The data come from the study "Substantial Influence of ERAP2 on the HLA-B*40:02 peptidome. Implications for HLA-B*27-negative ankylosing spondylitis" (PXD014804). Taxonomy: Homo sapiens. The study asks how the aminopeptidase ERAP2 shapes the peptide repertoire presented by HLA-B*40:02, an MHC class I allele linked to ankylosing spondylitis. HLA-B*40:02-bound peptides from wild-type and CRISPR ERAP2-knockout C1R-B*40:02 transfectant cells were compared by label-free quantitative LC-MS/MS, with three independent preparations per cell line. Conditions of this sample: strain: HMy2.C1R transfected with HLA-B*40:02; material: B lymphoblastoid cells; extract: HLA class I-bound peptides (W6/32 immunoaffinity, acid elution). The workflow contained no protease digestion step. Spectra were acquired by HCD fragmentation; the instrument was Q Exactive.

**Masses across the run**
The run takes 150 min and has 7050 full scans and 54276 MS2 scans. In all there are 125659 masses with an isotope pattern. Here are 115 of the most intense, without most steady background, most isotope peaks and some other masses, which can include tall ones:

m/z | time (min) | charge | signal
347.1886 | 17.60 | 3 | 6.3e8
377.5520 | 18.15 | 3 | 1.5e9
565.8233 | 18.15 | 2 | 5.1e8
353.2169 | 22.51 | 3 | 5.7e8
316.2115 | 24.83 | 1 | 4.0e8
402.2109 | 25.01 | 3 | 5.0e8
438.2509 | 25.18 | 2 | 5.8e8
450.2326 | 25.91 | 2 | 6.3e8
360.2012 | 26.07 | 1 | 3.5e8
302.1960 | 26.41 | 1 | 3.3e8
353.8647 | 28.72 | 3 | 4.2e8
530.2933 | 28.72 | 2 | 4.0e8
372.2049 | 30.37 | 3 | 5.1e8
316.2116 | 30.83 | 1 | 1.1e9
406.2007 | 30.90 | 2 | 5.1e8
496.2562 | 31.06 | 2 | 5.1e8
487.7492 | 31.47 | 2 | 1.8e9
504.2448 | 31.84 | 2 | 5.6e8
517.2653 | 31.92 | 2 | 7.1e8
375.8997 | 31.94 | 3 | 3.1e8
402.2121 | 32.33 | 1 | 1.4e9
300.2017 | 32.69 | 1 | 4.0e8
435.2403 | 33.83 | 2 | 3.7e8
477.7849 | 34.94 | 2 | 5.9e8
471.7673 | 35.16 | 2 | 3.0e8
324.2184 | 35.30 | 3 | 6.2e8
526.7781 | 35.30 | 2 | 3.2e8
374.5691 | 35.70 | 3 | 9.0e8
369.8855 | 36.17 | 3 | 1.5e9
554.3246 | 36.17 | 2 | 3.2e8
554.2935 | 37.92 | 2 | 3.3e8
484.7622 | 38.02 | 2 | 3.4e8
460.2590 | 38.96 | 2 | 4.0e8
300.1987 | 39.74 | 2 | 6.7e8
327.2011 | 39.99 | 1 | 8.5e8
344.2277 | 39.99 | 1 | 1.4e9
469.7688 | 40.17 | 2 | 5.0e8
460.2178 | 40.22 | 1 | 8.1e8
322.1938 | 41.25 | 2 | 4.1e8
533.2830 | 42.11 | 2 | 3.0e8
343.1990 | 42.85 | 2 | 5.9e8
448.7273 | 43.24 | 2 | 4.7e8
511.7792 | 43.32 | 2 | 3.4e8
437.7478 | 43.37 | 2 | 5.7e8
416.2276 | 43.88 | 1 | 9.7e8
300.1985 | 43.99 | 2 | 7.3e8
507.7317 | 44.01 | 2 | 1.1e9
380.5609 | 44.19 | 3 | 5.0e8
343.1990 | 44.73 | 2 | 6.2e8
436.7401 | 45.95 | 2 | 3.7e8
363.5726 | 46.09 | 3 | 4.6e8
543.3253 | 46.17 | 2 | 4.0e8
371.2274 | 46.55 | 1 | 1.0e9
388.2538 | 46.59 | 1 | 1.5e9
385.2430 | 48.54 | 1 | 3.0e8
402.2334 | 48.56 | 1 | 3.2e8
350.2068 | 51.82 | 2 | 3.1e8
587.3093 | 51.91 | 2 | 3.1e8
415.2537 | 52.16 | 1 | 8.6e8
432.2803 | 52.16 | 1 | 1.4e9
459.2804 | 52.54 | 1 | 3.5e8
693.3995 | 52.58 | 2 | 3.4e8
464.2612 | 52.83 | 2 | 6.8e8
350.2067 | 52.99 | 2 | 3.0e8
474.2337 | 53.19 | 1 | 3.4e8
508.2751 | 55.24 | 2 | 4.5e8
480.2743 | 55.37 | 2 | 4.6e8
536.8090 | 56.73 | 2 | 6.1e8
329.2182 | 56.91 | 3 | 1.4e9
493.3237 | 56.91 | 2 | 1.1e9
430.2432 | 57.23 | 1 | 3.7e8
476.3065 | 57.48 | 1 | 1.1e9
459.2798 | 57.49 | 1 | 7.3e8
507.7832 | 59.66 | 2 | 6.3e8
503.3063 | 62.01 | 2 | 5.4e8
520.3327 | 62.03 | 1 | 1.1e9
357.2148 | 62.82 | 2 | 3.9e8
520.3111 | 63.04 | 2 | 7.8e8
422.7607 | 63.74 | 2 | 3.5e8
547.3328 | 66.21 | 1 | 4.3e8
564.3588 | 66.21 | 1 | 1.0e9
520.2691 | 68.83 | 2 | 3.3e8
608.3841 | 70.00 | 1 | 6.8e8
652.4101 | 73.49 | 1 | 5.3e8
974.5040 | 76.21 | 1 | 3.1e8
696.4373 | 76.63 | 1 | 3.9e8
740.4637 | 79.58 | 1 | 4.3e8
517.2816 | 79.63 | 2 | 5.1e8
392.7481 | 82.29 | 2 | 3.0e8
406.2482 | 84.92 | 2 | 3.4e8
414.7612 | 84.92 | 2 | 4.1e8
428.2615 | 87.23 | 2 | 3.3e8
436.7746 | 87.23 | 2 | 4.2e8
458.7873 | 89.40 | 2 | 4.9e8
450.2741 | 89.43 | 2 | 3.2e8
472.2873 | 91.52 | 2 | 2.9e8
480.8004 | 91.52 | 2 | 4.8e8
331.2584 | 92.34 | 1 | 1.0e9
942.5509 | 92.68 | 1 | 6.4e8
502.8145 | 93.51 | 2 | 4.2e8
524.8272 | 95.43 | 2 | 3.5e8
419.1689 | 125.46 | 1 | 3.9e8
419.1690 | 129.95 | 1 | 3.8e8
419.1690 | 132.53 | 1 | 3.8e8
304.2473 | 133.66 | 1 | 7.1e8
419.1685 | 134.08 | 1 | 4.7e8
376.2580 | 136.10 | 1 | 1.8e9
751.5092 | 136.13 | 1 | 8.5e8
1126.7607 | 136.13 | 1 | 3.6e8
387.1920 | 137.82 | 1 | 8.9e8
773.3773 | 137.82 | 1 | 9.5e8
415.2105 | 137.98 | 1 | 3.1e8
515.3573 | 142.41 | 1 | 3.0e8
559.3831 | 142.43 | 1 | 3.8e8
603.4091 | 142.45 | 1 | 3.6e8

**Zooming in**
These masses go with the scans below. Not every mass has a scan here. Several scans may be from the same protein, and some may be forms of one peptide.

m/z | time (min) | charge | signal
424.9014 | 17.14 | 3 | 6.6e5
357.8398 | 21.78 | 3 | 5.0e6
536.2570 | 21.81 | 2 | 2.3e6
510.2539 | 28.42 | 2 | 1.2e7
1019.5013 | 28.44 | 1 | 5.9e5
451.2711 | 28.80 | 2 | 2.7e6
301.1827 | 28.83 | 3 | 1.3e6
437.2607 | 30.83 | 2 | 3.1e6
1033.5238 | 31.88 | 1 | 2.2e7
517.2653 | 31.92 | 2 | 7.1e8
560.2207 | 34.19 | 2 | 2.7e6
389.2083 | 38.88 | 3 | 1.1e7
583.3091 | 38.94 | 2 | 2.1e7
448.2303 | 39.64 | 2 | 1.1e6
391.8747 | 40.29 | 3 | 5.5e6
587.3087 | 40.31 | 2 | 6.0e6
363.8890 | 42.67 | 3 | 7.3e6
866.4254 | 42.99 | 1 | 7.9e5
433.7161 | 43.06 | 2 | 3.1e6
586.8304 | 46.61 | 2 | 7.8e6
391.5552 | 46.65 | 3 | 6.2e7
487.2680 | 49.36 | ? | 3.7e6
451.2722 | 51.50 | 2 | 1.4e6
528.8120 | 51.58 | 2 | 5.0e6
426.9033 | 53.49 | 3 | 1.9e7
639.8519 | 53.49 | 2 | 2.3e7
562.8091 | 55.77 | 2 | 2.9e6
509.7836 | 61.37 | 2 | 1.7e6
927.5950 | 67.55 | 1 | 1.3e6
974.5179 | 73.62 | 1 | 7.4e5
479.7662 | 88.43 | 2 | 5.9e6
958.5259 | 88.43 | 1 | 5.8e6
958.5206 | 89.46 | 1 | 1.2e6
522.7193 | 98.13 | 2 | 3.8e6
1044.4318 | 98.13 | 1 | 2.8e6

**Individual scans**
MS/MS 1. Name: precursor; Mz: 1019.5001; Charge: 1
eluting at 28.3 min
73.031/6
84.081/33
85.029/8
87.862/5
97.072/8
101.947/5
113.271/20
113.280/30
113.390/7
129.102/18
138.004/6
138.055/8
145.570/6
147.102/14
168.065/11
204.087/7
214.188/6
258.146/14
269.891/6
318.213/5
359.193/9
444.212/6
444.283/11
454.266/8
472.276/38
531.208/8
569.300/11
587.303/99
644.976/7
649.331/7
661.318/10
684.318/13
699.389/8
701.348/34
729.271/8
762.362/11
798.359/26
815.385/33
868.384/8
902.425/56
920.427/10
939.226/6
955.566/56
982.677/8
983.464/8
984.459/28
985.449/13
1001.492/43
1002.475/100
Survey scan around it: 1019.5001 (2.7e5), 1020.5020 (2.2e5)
Candidate sequences:
  KETIDNNSV	0.99
Protein: Eukaryotic translation initiation factor 3 subunit E (EIF3E, P60228)
Peak annotations: 661.318 y6, 762.362 y7 +T, 258.146 b2 +KE, 359.193 b3 +T, 472.276 b4 +I, 587.303 b5 +D, 701.348 b6 +N, 815.385 b7 +N, 902.425 b8 +S, 531.208 y5-NH3, 454.266 b4-H2O, 569.300 b5-H2O, 684.318 b6-NH3, 798.359 b7-NH3, 444.283 a4, 1001.492 p-H2O, 1002.475 p-NH3, 444.212 internal TIDN, 84.081 imm. K-NH3

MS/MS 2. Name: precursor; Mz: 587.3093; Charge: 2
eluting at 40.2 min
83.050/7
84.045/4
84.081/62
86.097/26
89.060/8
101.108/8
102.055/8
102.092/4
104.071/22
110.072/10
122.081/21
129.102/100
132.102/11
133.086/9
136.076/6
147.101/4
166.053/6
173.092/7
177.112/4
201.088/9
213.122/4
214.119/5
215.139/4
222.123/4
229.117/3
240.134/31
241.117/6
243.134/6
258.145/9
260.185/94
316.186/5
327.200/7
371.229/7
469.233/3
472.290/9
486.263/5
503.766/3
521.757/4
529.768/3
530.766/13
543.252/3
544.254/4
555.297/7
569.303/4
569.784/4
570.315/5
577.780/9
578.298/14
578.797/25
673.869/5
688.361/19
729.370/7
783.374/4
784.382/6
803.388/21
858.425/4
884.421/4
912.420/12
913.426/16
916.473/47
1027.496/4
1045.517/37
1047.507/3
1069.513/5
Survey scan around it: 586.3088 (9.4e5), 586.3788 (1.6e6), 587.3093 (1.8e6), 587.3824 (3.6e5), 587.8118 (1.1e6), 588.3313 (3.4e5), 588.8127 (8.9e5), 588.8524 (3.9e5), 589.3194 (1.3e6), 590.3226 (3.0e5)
Candidate sequences:
  KELDTDRPSL	0.99
Protein: Eukaryotic translation initiation factor 4E transporter (EIF4ENIF1, Q9NRA8)
Peak annotations: 132.102 y1 +L, 316.186 y3 +PS, 472.290 y4 +R, 688.361 y6 +TD, 803.388 y7 +D, 916.473 y8 +L, 1045.517 y9 +E, 258.145 b2 +KE, 371.229 b3 +L, 858.425 b7, 521.757 b9++ +PS, 1027.496 y9-H2O, 240.134 b2-H2O, 241.117 b2-NH3, 469.233 b4-NH3, 101.108 a1, 578.298 p-H2O++, 578.797 p-NH3++, 84.045 imm. E-H2O, 84.081 imm. K-NH3, 86.097 imm. L/I, 102.055 imm. E

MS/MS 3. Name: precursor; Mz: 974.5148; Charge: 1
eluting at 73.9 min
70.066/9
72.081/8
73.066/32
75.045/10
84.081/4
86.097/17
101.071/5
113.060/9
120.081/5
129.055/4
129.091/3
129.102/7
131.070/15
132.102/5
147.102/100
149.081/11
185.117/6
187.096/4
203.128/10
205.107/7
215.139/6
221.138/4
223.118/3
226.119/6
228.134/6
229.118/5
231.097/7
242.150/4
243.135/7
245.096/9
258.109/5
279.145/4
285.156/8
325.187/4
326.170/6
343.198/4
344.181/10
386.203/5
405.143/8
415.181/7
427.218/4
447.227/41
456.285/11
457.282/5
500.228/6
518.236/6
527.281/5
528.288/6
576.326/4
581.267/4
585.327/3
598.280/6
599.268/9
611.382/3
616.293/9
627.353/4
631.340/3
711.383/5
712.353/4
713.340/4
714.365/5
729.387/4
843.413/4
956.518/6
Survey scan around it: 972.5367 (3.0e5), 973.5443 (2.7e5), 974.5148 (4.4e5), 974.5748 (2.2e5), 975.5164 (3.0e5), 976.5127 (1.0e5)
Candidate sequences:
  TEITNGINL	0.99
Protein: DNA topoisomerase 2-binding protein 1 (TOPBP1, Q92547)
Peak annotations: 132.102 y1 +L, 631.340 y6, 231.097 b2 +TE, 344.181 b3 +I, 616.293 b6 +TNG, 843.413 b8 +IN, 228.134 y2-H2O, 427.218 b4-H2O, 598.280 b6-H2O, 599.268 b6-NH3, 712.353 b7-NH3, 86.097 imm. L/I

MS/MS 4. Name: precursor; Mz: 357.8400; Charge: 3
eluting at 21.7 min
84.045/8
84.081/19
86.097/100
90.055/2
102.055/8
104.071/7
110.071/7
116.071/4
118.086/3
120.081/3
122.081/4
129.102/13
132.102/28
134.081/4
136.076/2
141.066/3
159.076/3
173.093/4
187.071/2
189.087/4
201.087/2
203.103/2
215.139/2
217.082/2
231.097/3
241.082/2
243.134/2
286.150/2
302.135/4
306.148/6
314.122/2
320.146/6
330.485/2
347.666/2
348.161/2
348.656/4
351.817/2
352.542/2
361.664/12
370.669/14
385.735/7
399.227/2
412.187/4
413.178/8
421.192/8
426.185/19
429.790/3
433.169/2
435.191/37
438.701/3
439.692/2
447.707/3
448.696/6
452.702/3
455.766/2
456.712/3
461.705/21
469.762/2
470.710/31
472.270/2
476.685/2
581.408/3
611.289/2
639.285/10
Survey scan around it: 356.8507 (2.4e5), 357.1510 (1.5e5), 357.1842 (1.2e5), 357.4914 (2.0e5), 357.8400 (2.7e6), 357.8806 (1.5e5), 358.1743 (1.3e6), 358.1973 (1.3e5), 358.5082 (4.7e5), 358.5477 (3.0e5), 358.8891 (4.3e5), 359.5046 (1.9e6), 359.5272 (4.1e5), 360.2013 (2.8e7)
Candidate sequences:
  SEREHTEAL	0.98
Protein: E3 ubiquitin-protein ligase TRIM62 (TRIM62, Q9BVG3)
Peak annotations: 132.102 y1 +L, 217.082 b2 +SE, 639.285 b5 +REH, 320.146 b5++, 370.669 b6++ +T, 435.191 b7++ +E, 470.710 b8++ +A, 361.664 b6-H2O++, 426.185 b7-H2O++, 461.705 b8-H2O++, 189.087 a2, 611.289 a5, 173.093 internal EA-CO, 201.087 internal EA, 203.103 internal TE-CO, 231.097 internal TE, 286.150 internal ER, 302.135 internal TEA, 84.045 imm. E-H2O, 86.097 imm. L/I, 102.055 imm. E, 110.071 imm. H

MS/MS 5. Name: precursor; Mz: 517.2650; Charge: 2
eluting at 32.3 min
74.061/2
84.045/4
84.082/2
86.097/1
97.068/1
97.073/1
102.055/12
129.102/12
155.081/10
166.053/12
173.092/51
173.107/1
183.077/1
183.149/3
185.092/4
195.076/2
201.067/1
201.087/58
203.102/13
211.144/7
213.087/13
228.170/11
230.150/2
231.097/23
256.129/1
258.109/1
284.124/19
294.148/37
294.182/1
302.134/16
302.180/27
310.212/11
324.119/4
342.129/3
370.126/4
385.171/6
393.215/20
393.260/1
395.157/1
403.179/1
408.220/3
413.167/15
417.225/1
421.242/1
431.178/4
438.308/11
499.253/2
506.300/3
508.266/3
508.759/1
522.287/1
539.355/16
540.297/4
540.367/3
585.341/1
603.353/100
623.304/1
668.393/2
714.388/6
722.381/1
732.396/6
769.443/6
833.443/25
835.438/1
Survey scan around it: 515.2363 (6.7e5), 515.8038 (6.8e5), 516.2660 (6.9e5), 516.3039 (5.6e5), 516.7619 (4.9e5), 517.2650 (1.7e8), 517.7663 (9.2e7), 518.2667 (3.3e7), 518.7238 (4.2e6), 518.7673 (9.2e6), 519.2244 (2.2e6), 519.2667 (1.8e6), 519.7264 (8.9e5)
Candidate sequences:
  AETEPIVKM(+15.99)	0.99
Protein: Eukaryotic translation initiation factor 3 subunit E (EIF3E, P60228)
Peak annotations: 166.053 y1 +M(+15.99), 294.148 y2 +K, 393.215 y3 +V, 506.300 y4 +I, 603.353 y5 +P, 302.180 y5++, 732.396 y6 +E, 833.443 y7 +T, 417.225 y7++, 201.087 b2 +AE, 302.134 b3 +T, 431.178 b4 +E, 230.150 y2-CH4SO, 539.355 y5-CH4SO, 668.393 y6-CH4SO, 714.388 y6-H2O, 769.443 y7-CH4SO, 408.220 y7-H2O++, 183.077 b2-H2O, 284.124 b3-H2O, 413.167 b4-H2O, 623.304 b6-H2O, 173.092 a2, 403.179 a4, 183.149 internal PI-CO, 203.102 internal ET-CO, 211.144 internal PI, 213.087 internal ET-H2O, 228.170 internal VK, 231.097 internal ET, 310.212 internal PIV, 438.308 internal PIVK, 74.061 imm. T, 84.045 imm. E-H2O, 84.082 imm. K-NH3, 86.097 imm. L/I, 102.055 imm. E

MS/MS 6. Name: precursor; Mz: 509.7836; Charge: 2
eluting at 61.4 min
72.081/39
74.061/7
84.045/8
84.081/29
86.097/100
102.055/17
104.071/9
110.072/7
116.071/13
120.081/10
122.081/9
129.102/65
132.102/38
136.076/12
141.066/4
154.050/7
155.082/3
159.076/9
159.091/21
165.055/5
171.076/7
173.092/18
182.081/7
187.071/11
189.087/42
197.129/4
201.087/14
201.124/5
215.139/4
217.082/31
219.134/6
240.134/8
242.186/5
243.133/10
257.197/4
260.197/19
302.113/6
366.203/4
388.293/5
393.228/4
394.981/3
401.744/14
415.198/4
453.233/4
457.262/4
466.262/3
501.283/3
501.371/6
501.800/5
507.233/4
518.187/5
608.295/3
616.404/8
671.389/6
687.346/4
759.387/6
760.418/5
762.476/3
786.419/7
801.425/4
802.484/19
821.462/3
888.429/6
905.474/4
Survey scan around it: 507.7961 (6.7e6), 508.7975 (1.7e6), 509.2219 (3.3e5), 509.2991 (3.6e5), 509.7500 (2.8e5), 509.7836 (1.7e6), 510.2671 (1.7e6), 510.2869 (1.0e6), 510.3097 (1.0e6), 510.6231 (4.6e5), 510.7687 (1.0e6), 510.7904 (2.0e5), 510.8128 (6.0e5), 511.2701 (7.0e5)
Candidate sequences:
  SEWDIKKL	0.99
Protein: A-kinase anchor protein 11 (AKAP11, Q9UKA4)
Peak annotations: 132.102 y1 +L, 260.197 y2 +K, 388.293 y3 +K, 501.371 y4 +I, 616.404 y5 +D, 802.484 y6 +W, 401.744 y6++, 466.262 y7++ +E, 217.082 b2 +SE, 518.187 b4 +WD, 242.186 y2-H2O, 393.228 y6-NH3++, 457.262 y7-H2O++, 189.087 a2, 257.197 internal KK, 302.113 internal WD, 415.198 internal WDI, 84.045 imm. E-H2O, 84.081 imm. K-NH3, 86.097 imm. L/I, 102.055 imm. E, 159.091 imm. W

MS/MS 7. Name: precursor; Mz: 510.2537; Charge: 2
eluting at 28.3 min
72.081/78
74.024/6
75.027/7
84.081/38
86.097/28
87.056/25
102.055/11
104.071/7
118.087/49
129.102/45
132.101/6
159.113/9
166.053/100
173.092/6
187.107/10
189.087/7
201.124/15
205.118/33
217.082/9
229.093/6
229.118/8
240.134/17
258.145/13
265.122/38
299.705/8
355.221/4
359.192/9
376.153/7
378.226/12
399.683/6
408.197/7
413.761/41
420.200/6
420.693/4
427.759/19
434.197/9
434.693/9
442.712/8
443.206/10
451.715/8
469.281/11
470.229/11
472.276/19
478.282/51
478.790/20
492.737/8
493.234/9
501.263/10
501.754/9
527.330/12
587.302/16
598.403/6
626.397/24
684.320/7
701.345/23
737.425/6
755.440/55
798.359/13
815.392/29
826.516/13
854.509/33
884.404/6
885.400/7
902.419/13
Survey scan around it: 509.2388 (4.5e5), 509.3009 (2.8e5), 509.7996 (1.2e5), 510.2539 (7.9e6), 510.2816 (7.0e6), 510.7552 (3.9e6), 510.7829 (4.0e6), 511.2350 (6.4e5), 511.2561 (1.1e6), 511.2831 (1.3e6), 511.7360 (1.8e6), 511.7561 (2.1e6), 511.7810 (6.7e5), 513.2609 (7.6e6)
Same neutral mass as scan 1, in a different charge state and at about the same time. The peaks in common include scan 1's b2, b3, b4, b5, b6, b7 and b8.
Candidate sequences:
  KETIDNNSV	0.99
Protein: Eukaryotic translation initiation factor 3 subunit E (EIF3E, P60228)
Peak annotations: 118.087 y1 +V, 205.118 y2 +S, 258.145 b2 +KE, 359.192 b3 +T, 472.276 b4 +I, 587.302 b5 +D, 701.345 b6 +N, 815.392 b7 +N, 408.197 b7++, 902.419 b8 +S, 451.715 b8++, 187.107 y2-H2O, 240.134 b2-H2O, 684.320 b6-NH3, 798.359 b7-NH3, 399.683 b7-NH3++, 884.404 b8-H2O, 885.400 b8-NH3, 442.712 b8-H2O++, 443.206 b8-NH3++, 72.081 imm. V, 84.081 imm. K-NH3, 86.097 imm. L/I, 87.056 imm. N, 102.055 imm. E
Further peaks fit a co-eluting peptide: REKIVEVM(+15.99) [z=2] - 166.053 y1, 265.122 y2, 493.234 y4, 527.330 b4, 626.397 b5, 755.440 b6, 854.509 b7

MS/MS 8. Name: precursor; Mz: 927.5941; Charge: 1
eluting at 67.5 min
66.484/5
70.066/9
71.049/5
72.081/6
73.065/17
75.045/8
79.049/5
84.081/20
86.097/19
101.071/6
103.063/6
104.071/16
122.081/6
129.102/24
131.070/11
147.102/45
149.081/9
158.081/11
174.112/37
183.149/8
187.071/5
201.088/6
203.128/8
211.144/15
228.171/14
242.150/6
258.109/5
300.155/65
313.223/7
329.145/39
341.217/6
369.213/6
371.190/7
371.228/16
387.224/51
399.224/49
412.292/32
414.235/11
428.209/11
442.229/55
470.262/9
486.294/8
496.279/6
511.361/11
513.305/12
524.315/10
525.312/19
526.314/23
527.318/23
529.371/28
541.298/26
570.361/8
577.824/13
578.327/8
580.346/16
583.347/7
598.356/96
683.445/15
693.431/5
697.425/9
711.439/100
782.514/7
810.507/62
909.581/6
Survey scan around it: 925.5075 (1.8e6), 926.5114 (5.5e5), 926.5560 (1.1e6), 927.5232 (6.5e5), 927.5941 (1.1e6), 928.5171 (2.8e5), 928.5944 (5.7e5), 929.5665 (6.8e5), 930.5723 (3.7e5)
Candidate sequences:
  GELVKAIVV	0.90
Protein: Polyamine-transporting ATPase 13A3 (ATP13A3, Q9H7F0)
Peak annotations: 529.371 y5, 187.071 b2 +GE, 300.155 b3 +L, 399.224 b4 +V, 527.318 b5 +K, 598.356 b6 +A, 711.439 b7 +I, 810.507 b8 +V, 580.346 b6-H2O, 693.431 b7-H2O, 371.228 a4, 570.361 a6, 683.445 a7, 782.514 a8, 909.581 p-H2O, 313.223 internal KAI, 412.292 internal LVKA, 72.081 imm. V, 84.081 imm. K-NH3, 86.097 imm. L/I

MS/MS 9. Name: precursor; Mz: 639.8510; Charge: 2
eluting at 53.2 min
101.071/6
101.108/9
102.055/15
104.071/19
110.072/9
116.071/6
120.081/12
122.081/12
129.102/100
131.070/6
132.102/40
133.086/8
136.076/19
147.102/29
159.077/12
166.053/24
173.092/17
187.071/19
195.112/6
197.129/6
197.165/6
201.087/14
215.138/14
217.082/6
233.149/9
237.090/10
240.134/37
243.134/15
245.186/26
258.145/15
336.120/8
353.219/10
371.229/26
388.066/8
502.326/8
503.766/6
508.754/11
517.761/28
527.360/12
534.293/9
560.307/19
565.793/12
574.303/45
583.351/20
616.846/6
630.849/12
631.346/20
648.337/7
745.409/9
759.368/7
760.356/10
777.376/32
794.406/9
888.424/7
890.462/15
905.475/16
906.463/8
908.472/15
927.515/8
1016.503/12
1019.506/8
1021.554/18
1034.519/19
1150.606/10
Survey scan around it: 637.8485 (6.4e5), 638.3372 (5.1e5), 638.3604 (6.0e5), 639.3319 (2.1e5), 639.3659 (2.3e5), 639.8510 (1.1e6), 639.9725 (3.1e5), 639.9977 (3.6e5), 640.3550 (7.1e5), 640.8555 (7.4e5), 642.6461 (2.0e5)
Candidate sequences:
  KEIYNEKELL	0.99
Protein: Eukaryotic translation initiation factor 3 subunit E (EIF3E, P60228)
Peak annotations: 132.102 y1 +L, 245.186 y2 +L, 502.326 y4 +KE, 745.409 y6 +NE, 908.472 y7 +Y, 1021.554 y8 +I, 1150.606 y9 +E, 258.145 b2 +KE, 371.229 b3 +I, 534.293 b4 +Y, 648.337 b5 +N, 777.376 b6 +E, 905.475 b7 +K, 1034.519 b8 +E, 517.761 b8++, 574.303 b9++ +L, 890.462 y7-H2O, 240.134 b2-H2O, 353.219 b3-H2O, 759.368 b6-H2O, 760.356 b6-NH3, 1016.503 b8-H2O, 508.754 b8-H2O++, 565.793 b9-NH3++, 101.108 a1, 630.849 p-H2O++, 215.138 internal EI-CO, 243.134 internal EI, 102.055 imm. E, 136.076 imm. Y

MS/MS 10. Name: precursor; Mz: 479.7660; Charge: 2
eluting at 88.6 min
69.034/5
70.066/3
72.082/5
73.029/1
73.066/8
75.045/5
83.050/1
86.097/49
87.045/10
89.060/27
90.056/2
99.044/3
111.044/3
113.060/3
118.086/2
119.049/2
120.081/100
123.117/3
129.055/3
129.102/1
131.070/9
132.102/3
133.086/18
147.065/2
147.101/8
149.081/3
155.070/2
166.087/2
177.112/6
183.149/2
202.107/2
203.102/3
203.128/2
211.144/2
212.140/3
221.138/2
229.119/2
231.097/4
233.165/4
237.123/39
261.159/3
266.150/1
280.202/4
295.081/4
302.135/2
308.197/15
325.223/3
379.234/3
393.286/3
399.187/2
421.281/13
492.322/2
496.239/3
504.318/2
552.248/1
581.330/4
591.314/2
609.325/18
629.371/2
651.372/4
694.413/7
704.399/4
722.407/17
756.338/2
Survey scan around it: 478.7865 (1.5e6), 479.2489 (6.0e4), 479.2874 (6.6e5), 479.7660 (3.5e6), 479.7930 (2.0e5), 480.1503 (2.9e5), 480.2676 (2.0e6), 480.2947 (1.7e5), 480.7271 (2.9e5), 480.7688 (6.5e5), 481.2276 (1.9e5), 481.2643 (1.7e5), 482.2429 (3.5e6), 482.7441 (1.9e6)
Candidate sequences:
  TEAPPIIFA	0.99
Protein: Cytochrome c oxidase subunit 7A2-like, mitochondrial (COX7A2L, O14548)
Peak annotations: 90.056 y1 +A, 237.123 y2 +F, 231.097 b2 +TE, 302.135 b3 +A, 399.187 b4 +P, 496.239 b5 +P, 609.325 b6 +I, 722.407 b7 +I, 591.314 b6-H2O, 704.399 b7-H2O, 203.102 a2, 581.330 a6, 694.413 a7, 183.149 internal PI-CO, 211.144 internal PI, 233.165 internal IF-CO, 261.159 internal IF, 266.150 internal APP, 308.197 internal PPI, 379.234 internal APPI, 421.281 internal PPII, 70.066 imm. P, 86.097 imm. L/I, 120.081 imm. F

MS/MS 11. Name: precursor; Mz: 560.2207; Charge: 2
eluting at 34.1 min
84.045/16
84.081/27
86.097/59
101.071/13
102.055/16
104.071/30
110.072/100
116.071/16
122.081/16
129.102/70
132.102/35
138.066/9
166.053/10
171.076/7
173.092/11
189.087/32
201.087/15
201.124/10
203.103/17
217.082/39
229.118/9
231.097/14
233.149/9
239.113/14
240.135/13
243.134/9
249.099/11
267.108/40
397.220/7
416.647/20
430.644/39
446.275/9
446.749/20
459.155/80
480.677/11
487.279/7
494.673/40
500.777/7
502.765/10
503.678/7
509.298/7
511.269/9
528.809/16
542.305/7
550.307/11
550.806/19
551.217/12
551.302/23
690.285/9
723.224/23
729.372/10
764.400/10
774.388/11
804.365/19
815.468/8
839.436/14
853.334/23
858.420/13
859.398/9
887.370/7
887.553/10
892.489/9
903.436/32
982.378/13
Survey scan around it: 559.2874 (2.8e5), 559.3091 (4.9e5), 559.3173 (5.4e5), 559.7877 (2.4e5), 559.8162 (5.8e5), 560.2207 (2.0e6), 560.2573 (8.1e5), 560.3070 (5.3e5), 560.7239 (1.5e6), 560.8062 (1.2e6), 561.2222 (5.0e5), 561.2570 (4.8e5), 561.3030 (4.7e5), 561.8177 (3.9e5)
Candidate sequences: unidentified

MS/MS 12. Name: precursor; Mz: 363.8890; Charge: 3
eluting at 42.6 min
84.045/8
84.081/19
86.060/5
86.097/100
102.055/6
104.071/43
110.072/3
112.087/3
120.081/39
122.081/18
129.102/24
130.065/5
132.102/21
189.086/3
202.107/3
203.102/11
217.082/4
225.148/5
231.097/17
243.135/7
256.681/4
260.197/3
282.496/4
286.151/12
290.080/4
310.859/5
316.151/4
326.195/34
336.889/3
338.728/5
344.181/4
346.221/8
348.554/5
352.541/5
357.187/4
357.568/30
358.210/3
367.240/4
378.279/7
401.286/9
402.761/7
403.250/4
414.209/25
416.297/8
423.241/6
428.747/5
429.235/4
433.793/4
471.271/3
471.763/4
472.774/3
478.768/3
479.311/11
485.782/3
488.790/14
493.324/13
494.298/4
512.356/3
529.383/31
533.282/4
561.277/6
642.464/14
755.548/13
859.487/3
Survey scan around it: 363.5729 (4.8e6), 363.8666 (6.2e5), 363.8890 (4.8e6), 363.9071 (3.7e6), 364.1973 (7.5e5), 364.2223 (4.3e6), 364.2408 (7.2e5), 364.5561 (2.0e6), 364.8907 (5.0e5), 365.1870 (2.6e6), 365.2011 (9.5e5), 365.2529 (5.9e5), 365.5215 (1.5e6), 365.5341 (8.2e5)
Candidate sequences:
  REAGFKRLL	0.99
Protein: DNA topoisomerase 2-binding protein 1 (TOPBP1, Q92547)
Peak annotations: 132.102 y1 +L, 401.286 y3 +RL, 529.383 y4 +K, 338.728 y5++ +F, 367.240 y6++ +G, 402.761 y7++ +A, 286.151 b2 +RE, 357.187 b3 +A, 414.209 b4 +G, 561.277 b5 +F, 423.241 b7++ +KR, 512.356 y4-NH3, 256.681 y4-NH3++, 471.271 b8-NH3++, 533.282 a5, 358.210 p-NH3+++, 84.045 imm. E-H2O, 84.081 imm. K-NH3, 86.097 imm. L/I, 102.055 imm. E, 112.087 imm. R-NH3, 120.081 imm. F

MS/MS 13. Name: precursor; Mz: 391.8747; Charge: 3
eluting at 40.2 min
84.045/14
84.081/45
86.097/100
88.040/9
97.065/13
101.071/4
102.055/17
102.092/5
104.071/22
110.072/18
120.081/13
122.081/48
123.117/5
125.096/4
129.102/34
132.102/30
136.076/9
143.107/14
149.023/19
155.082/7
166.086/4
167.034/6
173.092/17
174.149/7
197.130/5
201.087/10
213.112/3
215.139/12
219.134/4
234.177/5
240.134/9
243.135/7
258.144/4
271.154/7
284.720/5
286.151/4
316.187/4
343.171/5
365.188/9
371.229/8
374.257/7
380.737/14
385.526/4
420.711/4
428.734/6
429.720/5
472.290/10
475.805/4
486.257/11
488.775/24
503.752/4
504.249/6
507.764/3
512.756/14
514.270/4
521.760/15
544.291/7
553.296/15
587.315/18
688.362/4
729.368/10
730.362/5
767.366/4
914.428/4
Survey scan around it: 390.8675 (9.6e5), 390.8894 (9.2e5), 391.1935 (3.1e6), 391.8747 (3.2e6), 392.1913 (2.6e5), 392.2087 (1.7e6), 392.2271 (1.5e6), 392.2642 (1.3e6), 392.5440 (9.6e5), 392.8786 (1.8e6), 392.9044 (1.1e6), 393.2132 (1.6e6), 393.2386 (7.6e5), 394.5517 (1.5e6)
The same neutral mass as scan 2, at another charge and at about the same time. Recurring here: that scan's b2, b3, b9++, y1, y3, y4 and y6.
Candidate sequences:
  KELDTDRPSL	0.99
Protein: Eukaryotic translation initiation factor 4E transporter (EIF4ENIF1, Q9NRA8)
Peak annotations: 132.102 y1 +L, 219.134 y2 +S, 316.187 y3 +P, 472.290 y4 +R, 688.362 y6 +TD, 258.144 b2 +KE, 371.229 b3 +L, 486.257 b4 +D, 429.720 b7++ +TDR, 521.760 b9++ +PS, 240.134 b2-H2O, 420.711 b7-H2O++, 512.756 b9-H2O++, 84.045 imm. E-H2O, 84.081 imm. K-NH3, 86.097 imm. L/I, 88.040 imm. D, 102.055 imm. E

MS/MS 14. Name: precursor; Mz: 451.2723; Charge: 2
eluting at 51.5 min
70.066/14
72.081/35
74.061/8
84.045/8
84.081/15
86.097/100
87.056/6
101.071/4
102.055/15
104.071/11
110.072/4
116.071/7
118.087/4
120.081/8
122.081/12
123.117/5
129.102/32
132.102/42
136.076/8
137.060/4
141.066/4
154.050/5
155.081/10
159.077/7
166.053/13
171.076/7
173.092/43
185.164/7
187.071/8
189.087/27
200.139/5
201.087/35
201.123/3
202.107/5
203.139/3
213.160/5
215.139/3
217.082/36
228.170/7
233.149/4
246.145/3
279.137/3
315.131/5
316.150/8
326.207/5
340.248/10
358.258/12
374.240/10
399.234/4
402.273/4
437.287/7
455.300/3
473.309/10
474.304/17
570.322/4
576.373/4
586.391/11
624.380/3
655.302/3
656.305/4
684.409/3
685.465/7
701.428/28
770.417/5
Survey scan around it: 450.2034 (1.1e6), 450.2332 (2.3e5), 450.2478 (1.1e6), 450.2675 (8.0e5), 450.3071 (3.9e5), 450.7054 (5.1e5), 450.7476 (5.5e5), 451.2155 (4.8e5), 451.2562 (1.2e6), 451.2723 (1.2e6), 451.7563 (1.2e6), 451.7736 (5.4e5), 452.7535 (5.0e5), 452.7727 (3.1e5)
Candidate sequences:
  SEVIVKNL	0.99
Protein: DNA topoisomerase 2-binding protein 1 (TOPBP1, Q92547)
Peak annotations: 132.102 y1 +L, 246.145 y2 +N, 374.240 y3 +K, 473.309 y4 +V, 586.391 y5 +I, 685.465 y6 +V, 217.082 b2 +SE, 316.150 b3 +V, 455.300 y4-H2O, 189.087 a2, 72.081 imm. V, 84.045 imm. E-H2O, 84.081 imm. K-NH3, 86.097 imm. L/I, 87.056 imm. N, 102.055 imm. E

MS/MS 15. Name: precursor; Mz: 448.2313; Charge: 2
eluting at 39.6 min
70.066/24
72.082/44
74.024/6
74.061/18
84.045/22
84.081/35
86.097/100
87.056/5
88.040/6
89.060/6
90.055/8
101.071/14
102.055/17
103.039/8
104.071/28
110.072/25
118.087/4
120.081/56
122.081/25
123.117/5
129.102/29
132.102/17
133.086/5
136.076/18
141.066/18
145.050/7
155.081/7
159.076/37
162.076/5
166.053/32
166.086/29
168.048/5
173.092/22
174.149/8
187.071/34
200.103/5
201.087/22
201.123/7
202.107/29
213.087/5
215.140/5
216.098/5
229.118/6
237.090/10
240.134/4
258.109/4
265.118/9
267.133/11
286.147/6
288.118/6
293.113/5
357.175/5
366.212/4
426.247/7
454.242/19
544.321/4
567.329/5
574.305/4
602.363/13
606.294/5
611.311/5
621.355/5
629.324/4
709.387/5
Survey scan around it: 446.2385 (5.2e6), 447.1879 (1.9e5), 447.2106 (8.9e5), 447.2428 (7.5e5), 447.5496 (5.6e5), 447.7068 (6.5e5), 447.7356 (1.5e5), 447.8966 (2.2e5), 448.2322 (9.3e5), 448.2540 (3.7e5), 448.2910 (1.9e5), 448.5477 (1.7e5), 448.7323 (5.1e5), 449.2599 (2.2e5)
Candidate sequences:
  GENKTVTF	0.30
Protein: A-kinase anchor protein 11 (AKAP11, Q9UKA4), if the peptide is right
Peak annotations: 166.086 y1 +F, 267.133 y2 +T, 709.387 y6, 187.071 b2 +GE, 629.324 b6, 611.311 b6-H2O, 357.175 b7-NH3++, 159.076 a2, 72.082 imm. V, 74.061 imm. T, 84.045 imm. E-H2O, 84.081 imm. K-NH3, 87.056 imm. N, 102.055 imm. E, 120.081 imm. F

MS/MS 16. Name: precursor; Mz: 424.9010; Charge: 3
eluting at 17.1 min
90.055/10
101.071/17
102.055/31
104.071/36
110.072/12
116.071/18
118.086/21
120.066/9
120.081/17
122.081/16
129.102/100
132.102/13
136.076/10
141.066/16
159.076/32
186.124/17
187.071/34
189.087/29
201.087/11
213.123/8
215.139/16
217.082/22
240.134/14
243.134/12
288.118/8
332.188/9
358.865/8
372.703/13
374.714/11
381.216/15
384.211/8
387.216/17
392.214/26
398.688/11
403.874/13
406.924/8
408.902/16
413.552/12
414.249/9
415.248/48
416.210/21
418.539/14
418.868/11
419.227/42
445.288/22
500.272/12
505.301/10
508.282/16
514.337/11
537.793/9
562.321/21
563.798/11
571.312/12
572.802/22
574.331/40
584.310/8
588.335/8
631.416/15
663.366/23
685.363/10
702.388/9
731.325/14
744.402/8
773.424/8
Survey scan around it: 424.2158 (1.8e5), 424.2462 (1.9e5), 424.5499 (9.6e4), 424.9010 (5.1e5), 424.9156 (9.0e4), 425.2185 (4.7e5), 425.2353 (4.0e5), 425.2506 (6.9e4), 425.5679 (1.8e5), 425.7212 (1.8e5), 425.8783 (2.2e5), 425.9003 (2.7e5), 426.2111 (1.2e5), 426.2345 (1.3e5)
Candidate sequences:
  KELEAQEARKA	0.99
Protein: RNA polymerase II-associated factor 1 homolog (PAF1, Q8N7H5)
Peak annotations: 90.055 y1 +A, 445.288 y4 +ARK, 574.331 y5 +E, 702.388 y6 +Q, 773.424 y7 +A, 387.216 y7++, 508.282 y9++ +LE, 572.802 y10++ +E, 500.272 b4, 571.312 b5 +A, 685.363 y6-NH3, 563.798 y10-H2O++, 240.134 b2-H2O, 419.227 p-NH3+++, 101.071 imm. Q, 102.055 imm. E

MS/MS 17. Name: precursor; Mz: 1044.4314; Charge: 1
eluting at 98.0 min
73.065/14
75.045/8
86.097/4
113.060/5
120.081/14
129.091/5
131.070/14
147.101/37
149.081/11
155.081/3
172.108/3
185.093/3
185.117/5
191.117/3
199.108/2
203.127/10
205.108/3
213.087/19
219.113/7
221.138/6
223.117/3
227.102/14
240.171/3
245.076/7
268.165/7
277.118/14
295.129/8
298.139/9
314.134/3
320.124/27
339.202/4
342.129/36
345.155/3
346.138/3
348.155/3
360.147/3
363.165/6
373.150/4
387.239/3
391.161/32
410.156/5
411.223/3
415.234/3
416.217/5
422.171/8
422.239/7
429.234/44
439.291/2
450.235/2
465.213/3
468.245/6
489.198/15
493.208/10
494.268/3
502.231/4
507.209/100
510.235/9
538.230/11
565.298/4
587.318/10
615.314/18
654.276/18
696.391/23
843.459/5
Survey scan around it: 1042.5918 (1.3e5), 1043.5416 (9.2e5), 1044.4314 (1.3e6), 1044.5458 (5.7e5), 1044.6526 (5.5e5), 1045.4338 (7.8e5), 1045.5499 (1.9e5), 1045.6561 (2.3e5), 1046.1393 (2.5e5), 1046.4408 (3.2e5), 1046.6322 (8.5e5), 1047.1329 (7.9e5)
Candidate sequences:
  GDFAFPDEF	0.99
Protein: PDZ domain-containing protein GIPC1 (GIPC1, O14908) (or a close relative)
Peak annotations: 295.129 y2 +EF, 410.156 y3 +D, 507.209 y4 +P, 654.276 y5 +F, 320.124 b3 +GDF, 391.161 b4 +A, 538.230 b5 +F, 277.118 y2-H2O, 489.198 y4-H2O, 373.150 b4-H2O, 363.165 a4, 510.235 a5, 342.129 internal PDE, 120.081 imm. F
Further peaks fit a co-eluting peptide: AEFPGLPEAL [z=1] - 348.155 b3, 429.234 y4, 502.231 b5, 615.314 b6, 696.391 y7, 843.459 y8

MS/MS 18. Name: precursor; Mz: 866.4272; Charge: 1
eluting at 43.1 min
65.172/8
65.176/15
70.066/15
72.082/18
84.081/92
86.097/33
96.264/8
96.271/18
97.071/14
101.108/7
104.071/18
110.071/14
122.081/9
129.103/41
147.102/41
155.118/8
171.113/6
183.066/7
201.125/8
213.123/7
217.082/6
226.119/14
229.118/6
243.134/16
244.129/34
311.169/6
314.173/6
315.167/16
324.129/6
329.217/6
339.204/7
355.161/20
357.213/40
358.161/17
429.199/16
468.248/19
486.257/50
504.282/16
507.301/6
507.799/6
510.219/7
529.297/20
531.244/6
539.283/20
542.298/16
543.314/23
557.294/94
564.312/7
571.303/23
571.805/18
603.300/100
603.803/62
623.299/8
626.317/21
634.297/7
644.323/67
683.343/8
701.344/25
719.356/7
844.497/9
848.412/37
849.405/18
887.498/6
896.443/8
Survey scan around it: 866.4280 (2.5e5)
Candidate sequences:
  KDIEASGF	0.99
Protein: Rho GTPase-activating protein 30 (ARHGAP30, Q7Z6I6)
Peak annotations: 510.219 y5, 623.299 y6 +I, 244.129 b2 +KD, 357.213 b3 +I, 486.257 b4 +E, 557.294 b5 +A, 644.323 b6 +S, 701.344 b7 +G, 468.248 b4-H2O, 539.283 b5-H2O, 626.317 b6-H2O, 101.108 a1, 329.217 a3, 529.297 a5, 848.412 p-H2O, 849.405 p-NH3, 314.173 internal IEA, 358.161 internal DIE, 429.199 internal DIEA, 84.081 imm. K-NH3, 86.097 imm. L/I

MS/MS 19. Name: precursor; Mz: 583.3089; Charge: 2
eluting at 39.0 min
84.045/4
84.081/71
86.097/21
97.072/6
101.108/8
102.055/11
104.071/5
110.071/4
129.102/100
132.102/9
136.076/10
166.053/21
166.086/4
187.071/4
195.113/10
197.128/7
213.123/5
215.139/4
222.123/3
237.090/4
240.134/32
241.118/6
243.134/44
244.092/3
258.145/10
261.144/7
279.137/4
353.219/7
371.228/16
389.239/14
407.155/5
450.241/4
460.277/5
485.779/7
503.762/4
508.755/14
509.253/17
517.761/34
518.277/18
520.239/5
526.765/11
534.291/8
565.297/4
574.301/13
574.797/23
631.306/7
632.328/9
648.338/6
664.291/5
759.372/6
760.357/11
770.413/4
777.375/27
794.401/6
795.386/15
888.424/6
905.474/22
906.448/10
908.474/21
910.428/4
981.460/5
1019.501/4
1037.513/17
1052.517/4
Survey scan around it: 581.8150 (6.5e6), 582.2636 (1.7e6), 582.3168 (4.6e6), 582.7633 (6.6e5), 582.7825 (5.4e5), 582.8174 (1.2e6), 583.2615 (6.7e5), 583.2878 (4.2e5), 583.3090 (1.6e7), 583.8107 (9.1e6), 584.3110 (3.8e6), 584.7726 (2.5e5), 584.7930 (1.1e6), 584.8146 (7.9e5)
Relative to scan 9, the neutral mass is about 113.08 Da lighter. Shared peaks include that scan's b2, b3, b4, b5, b6, b7, b8++ and y1. Shifted by that mass: that scan's y4 to 389.239 (y3 here), y6 to 632.328 (y5 here), y7 to 795.386 (y6 here), y8 to 908.474 (y7 here), y9 to 1037.513 (y8 here).
Candidate sequences:
  KEIYNEKEL	0.99
Protein: Eukaryotic translation initiation factor 3 subunit E (EIF3E, P60228)
Peak annotations: 132.102 y1 +L, 261.144 y2 +E, 389.239 y3 +K, 518.277 y4 +E, 632.328 y5 +N, 795.386 y6 +Y, 908.474 y7 +I, 1037.513 y8 +E, 258.145 b2 +KE, 371.228 b3 +I, 534.291 b4 +Y, 648.338 b5 +N, 777.375 b6 +E, 905.474 b7 +K, 517.761 b8++ +E, 243.134 y2-H2O, 1019.501 y8-H2O, 240.134 b2-H2O, 241.118 b2-NH3, 353.219 b3-H2O, 631.306 b5-NH3, 759.372 b6-H2O, 760.357 b6-NH3, 508.755 b8-H2O++, 509.253 b8-NH3++, 101.108 a1, 574.301 p-H2O++, 574.797 p-NH3++, 244.092 internal NE, 407.155 internal YNE, 520.239 internal EIYN, 84.045 imm. E-H2O, 84.081 imm. K-NH3, 86.097 imm. L/I, 102.055 imm. E, 136.076 imm. Y

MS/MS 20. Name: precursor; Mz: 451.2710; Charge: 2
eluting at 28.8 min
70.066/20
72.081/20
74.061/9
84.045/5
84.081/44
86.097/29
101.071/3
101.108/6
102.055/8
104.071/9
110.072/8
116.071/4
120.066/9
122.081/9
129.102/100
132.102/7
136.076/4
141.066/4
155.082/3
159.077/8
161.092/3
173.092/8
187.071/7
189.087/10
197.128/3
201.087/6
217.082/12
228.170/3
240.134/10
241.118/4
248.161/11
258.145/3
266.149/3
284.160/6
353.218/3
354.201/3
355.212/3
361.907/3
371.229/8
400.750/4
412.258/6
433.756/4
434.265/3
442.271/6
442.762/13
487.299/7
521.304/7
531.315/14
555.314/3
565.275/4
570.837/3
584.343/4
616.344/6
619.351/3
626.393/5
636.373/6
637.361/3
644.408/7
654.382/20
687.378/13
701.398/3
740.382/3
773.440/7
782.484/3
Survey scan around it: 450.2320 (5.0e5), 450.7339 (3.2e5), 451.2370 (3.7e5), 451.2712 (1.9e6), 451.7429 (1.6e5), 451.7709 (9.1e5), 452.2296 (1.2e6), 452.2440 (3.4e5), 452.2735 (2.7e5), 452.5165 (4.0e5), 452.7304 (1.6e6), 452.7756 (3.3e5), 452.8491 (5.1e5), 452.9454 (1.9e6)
Candidate sequences:
  KELPSVKT	0.99
Protein: A-kinase anchor protein 11 (AKAP11, Q9UKA4)
Peak annotations: 120.066 y1 +T, 248.161 y2 +K, 434.265 y4 +SV, 531.315 y5 +P, 773.440 y7 +EL, 258.145 b2 +KE, 371.229 b3 +L, 555.314 b5 +PS, 654.382 b6 +V, 782.484 b7 +K, 102.055 y1-H2O, 626.393 y6-H2O, 240.134 b2-H2O, 241.118 b2-NH3, 353.218 b3-H2O, 354.201 b3-NH3, 636.373 b6-H2O, 637.361 b6-NH3, 101.108 a1, 442.271 p-H2O++, 442.762 p-NH3++, 266.149 internal PSV-H2O, 284.160 internal PSV, 412.258 internal PSVK, 70.066 imm. P, 72.081 imm. V, 74.061 imm. T, 84.045 imm. E-H2O, 84.081 imm. K-NH3, 86.097 imm. L/I

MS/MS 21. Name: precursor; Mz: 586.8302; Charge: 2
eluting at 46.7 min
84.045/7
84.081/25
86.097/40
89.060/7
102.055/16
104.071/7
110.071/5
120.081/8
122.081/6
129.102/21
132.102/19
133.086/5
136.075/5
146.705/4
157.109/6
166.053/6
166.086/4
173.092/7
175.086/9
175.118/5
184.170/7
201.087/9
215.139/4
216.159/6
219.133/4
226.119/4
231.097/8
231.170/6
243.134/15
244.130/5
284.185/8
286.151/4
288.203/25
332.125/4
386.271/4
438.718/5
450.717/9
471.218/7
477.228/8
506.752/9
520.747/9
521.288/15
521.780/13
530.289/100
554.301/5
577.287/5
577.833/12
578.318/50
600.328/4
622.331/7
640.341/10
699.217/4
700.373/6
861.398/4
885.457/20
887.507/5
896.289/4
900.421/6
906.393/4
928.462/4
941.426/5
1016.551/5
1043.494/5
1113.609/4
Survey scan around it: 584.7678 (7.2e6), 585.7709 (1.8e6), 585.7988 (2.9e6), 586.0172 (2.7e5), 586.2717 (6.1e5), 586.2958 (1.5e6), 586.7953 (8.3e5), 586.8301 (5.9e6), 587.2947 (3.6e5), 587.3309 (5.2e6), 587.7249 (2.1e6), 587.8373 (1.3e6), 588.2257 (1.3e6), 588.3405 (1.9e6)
Candidate sequences:
  REWKGIDRL	0.98
Protein: Ribosomal RNA processing protein 1 homolog B (RRP1B, Q14684)
Peak annotations: 132.102 y1 +L, 288.203 y2 +R, 887.507 y7, 1016.551 y8 +E, 286.151 b2 +RE, 600.328 b4 +WK, 885.457 b7 +GID, 521.288 b8++ +R, 578.318 p-NH3++, 84.045 imm. E-H2O, 84.081 imm. K-NH3, 86.097 imm. L/I, 102.055 imm. E

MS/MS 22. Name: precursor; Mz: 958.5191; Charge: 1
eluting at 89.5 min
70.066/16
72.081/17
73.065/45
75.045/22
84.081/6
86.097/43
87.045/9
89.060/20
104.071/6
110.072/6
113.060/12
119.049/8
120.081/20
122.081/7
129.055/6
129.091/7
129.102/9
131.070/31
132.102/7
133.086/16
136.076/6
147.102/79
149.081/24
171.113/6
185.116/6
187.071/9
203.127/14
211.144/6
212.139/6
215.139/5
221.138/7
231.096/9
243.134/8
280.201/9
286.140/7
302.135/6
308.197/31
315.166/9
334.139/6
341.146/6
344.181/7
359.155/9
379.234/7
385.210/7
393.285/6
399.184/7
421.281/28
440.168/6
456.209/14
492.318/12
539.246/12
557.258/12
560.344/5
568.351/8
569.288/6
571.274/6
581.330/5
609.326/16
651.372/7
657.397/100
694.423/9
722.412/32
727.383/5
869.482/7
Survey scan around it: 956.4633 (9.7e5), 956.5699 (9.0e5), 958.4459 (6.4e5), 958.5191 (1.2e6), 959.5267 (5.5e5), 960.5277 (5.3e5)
The same neutral mass as scan 10, at another charge. Recurring here: scan 10's b2, b3, b4, b6 and b7.
Candidate sequences:
  TEAPPIIFA	0.90
Protein: Cytochrome c oxidase subunit 7A2-like, mitochondrial (COX7A2L, O14548)
Peak annotations: 560.344 y5, 657.397 y6 +P, 231.096 b2 +TE, 302.135 b3 +A, 399.184 b4 +P, 609.326 b6 +PI, 722.412 b7 +I, 869.482 b8 +F, 581.330 a6, 308.197 internal PPI, 379.234 internal APPI, 421.281 internal PPII, 568.351 internal PPIIF, 70.066 imm. P, 86.097 imm. L/I, 120.081 imm. F

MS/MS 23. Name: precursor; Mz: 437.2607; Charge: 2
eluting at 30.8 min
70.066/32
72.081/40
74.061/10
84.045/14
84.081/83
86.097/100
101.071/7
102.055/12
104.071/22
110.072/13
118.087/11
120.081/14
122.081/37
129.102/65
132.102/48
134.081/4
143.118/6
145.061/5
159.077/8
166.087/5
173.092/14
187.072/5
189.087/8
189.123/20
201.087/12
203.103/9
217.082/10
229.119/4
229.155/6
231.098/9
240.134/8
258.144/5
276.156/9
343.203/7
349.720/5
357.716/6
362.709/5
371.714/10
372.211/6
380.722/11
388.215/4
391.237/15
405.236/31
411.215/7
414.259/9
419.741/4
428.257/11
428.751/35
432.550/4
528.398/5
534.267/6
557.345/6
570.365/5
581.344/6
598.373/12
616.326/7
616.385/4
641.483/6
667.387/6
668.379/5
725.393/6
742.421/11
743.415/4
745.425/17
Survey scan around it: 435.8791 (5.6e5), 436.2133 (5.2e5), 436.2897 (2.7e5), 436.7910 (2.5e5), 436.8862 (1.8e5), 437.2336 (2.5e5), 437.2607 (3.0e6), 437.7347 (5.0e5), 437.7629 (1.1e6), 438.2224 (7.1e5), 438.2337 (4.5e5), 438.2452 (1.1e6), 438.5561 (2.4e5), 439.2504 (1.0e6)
Candidate sequences:
  KERAISGL	0.98
Protein: A-kinase anchor protein 11 (AKAP11, Q9UKA4)
Peak annotations: 132.102 y1 +L, 189.123 y2 +G, 276.156 y3 +S, 616.385 y6 +RAI, 745.425 y7 +E, 258.144 b2 +KE, 598.373 b5 +RAI, 343.203 b6++ +S, 742.421 b7 +G, 371.714 b7++, 240.134 b2-H2O, 581.344 b5-NH3, 667.387 b6-H2O, 668.379 b6-NH3, 725.393 b7-NH3, 362.709 b7-H2O++, 428.257 p-H2O++, 428.751 p-NH3++, 84.045 imm. E-H2O, 84.081 imm. K-NH3, 86.097 imm. L/I, 102.055 imm. E

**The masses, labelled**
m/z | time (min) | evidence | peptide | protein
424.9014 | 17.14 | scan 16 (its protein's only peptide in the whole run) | KELEAQEARKA | PAF1 (rests on one peptide)
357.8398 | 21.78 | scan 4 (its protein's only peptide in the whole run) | SEREHTEAL | TRIM62 (rests on one peptide)
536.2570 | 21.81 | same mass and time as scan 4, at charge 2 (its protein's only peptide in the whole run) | SEREHTEAL | TRIM62 (rests on one peptide)
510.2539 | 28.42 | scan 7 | KETIDNNSV | EIF3E
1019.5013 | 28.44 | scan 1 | KETIDNNSV | EIF3E
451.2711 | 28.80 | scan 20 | KELPSVKT | AKAP11
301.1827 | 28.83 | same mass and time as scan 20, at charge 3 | KELPSVKT | AKAP11
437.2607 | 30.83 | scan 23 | KERAISGL | AKAP11
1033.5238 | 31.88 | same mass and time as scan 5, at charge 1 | AETEPIVKM(+15.99) | EIF3E
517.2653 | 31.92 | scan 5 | AETEPIVKM(+15.99) | EIF3E
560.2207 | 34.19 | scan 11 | unlabelled | -
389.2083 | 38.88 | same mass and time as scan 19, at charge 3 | KEIYNEKEL | EIF3E
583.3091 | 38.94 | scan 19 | KEIYNEKEL | EIF3E
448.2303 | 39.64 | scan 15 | GENKTVTF (only a guess) | AKAP11, if the peptide is right
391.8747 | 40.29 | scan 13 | KELDTDRPSL | EIF4ENIF1
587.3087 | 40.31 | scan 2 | KELDTDRPSL | EIF4ENIF1
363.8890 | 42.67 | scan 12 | REAGFKRLL | TOPBP1
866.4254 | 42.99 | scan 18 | KDIEASGF | ARHGAP30
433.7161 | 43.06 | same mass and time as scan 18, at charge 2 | KDIEASGF | ARHGAP30
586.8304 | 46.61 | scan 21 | REWKGIDRL | RRP1B
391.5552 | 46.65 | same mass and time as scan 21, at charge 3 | REWKGIDRL | RRP1B
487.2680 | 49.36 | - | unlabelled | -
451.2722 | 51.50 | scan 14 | SEVIVKNL | TOPBP1
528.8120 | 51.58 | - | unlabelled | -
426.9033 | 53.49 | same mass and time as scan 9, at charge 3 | KEIYNEKELL | EIF3E
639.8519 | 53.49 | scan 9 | KEIYNEKELL | EIF3E
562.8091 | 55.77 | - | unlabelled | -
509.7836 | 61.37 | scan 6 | SEWDIKKL | AKAP11
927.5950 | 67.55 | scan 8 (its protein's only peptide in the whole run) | GELVKAIVV | ATP13A3 (rests on one peptide)
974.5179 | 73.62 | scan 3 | TEITNGINL | TOPBP1
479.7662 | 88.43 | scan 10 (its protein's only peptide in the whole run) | TEAPPIIFA | COX7A2L (rests on one peptide)
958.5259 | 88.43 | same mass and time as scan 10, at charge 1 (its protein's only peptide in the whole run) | TEAPPIIFA | COX7A2L (rests on one peptide)
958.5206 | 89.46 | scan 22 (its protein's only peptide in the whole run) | TEAPPIIFA | COX7A2L (rests on one peptide)
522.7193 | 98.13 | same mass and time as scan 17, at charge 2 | GDFAFPDEF | GIPC1 (or a close relative)
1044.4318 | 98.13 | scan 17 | GDFAFPDEF | GIPC1 (or a close relative)

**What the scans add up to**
- Scans 1, 5, 7, 9 and 19: 4 peptides of Eukaryotic translation initiation factor 3 subunit E (EIF3E, P60228). These scans cover residues 29-38, 86-94 and 193-201 of its 445 residues.
- Scans 3, 12 and 14: 3 peptides of DNA topoisomerase 2-binding protein 1 (TOPBP1, Q92547). These scans cover residues 750-758, 864-871 and 1407-1415 of its 1522 residues.
- Scans 6, 20 and 23: 3 peptides of A-kinase anchor protein 11 (AKAP11, Q9UKA4). These scans cover residues 259-266, 608-615 and 1113-1120 of its 1901 residues. Scan 15 may belong here too.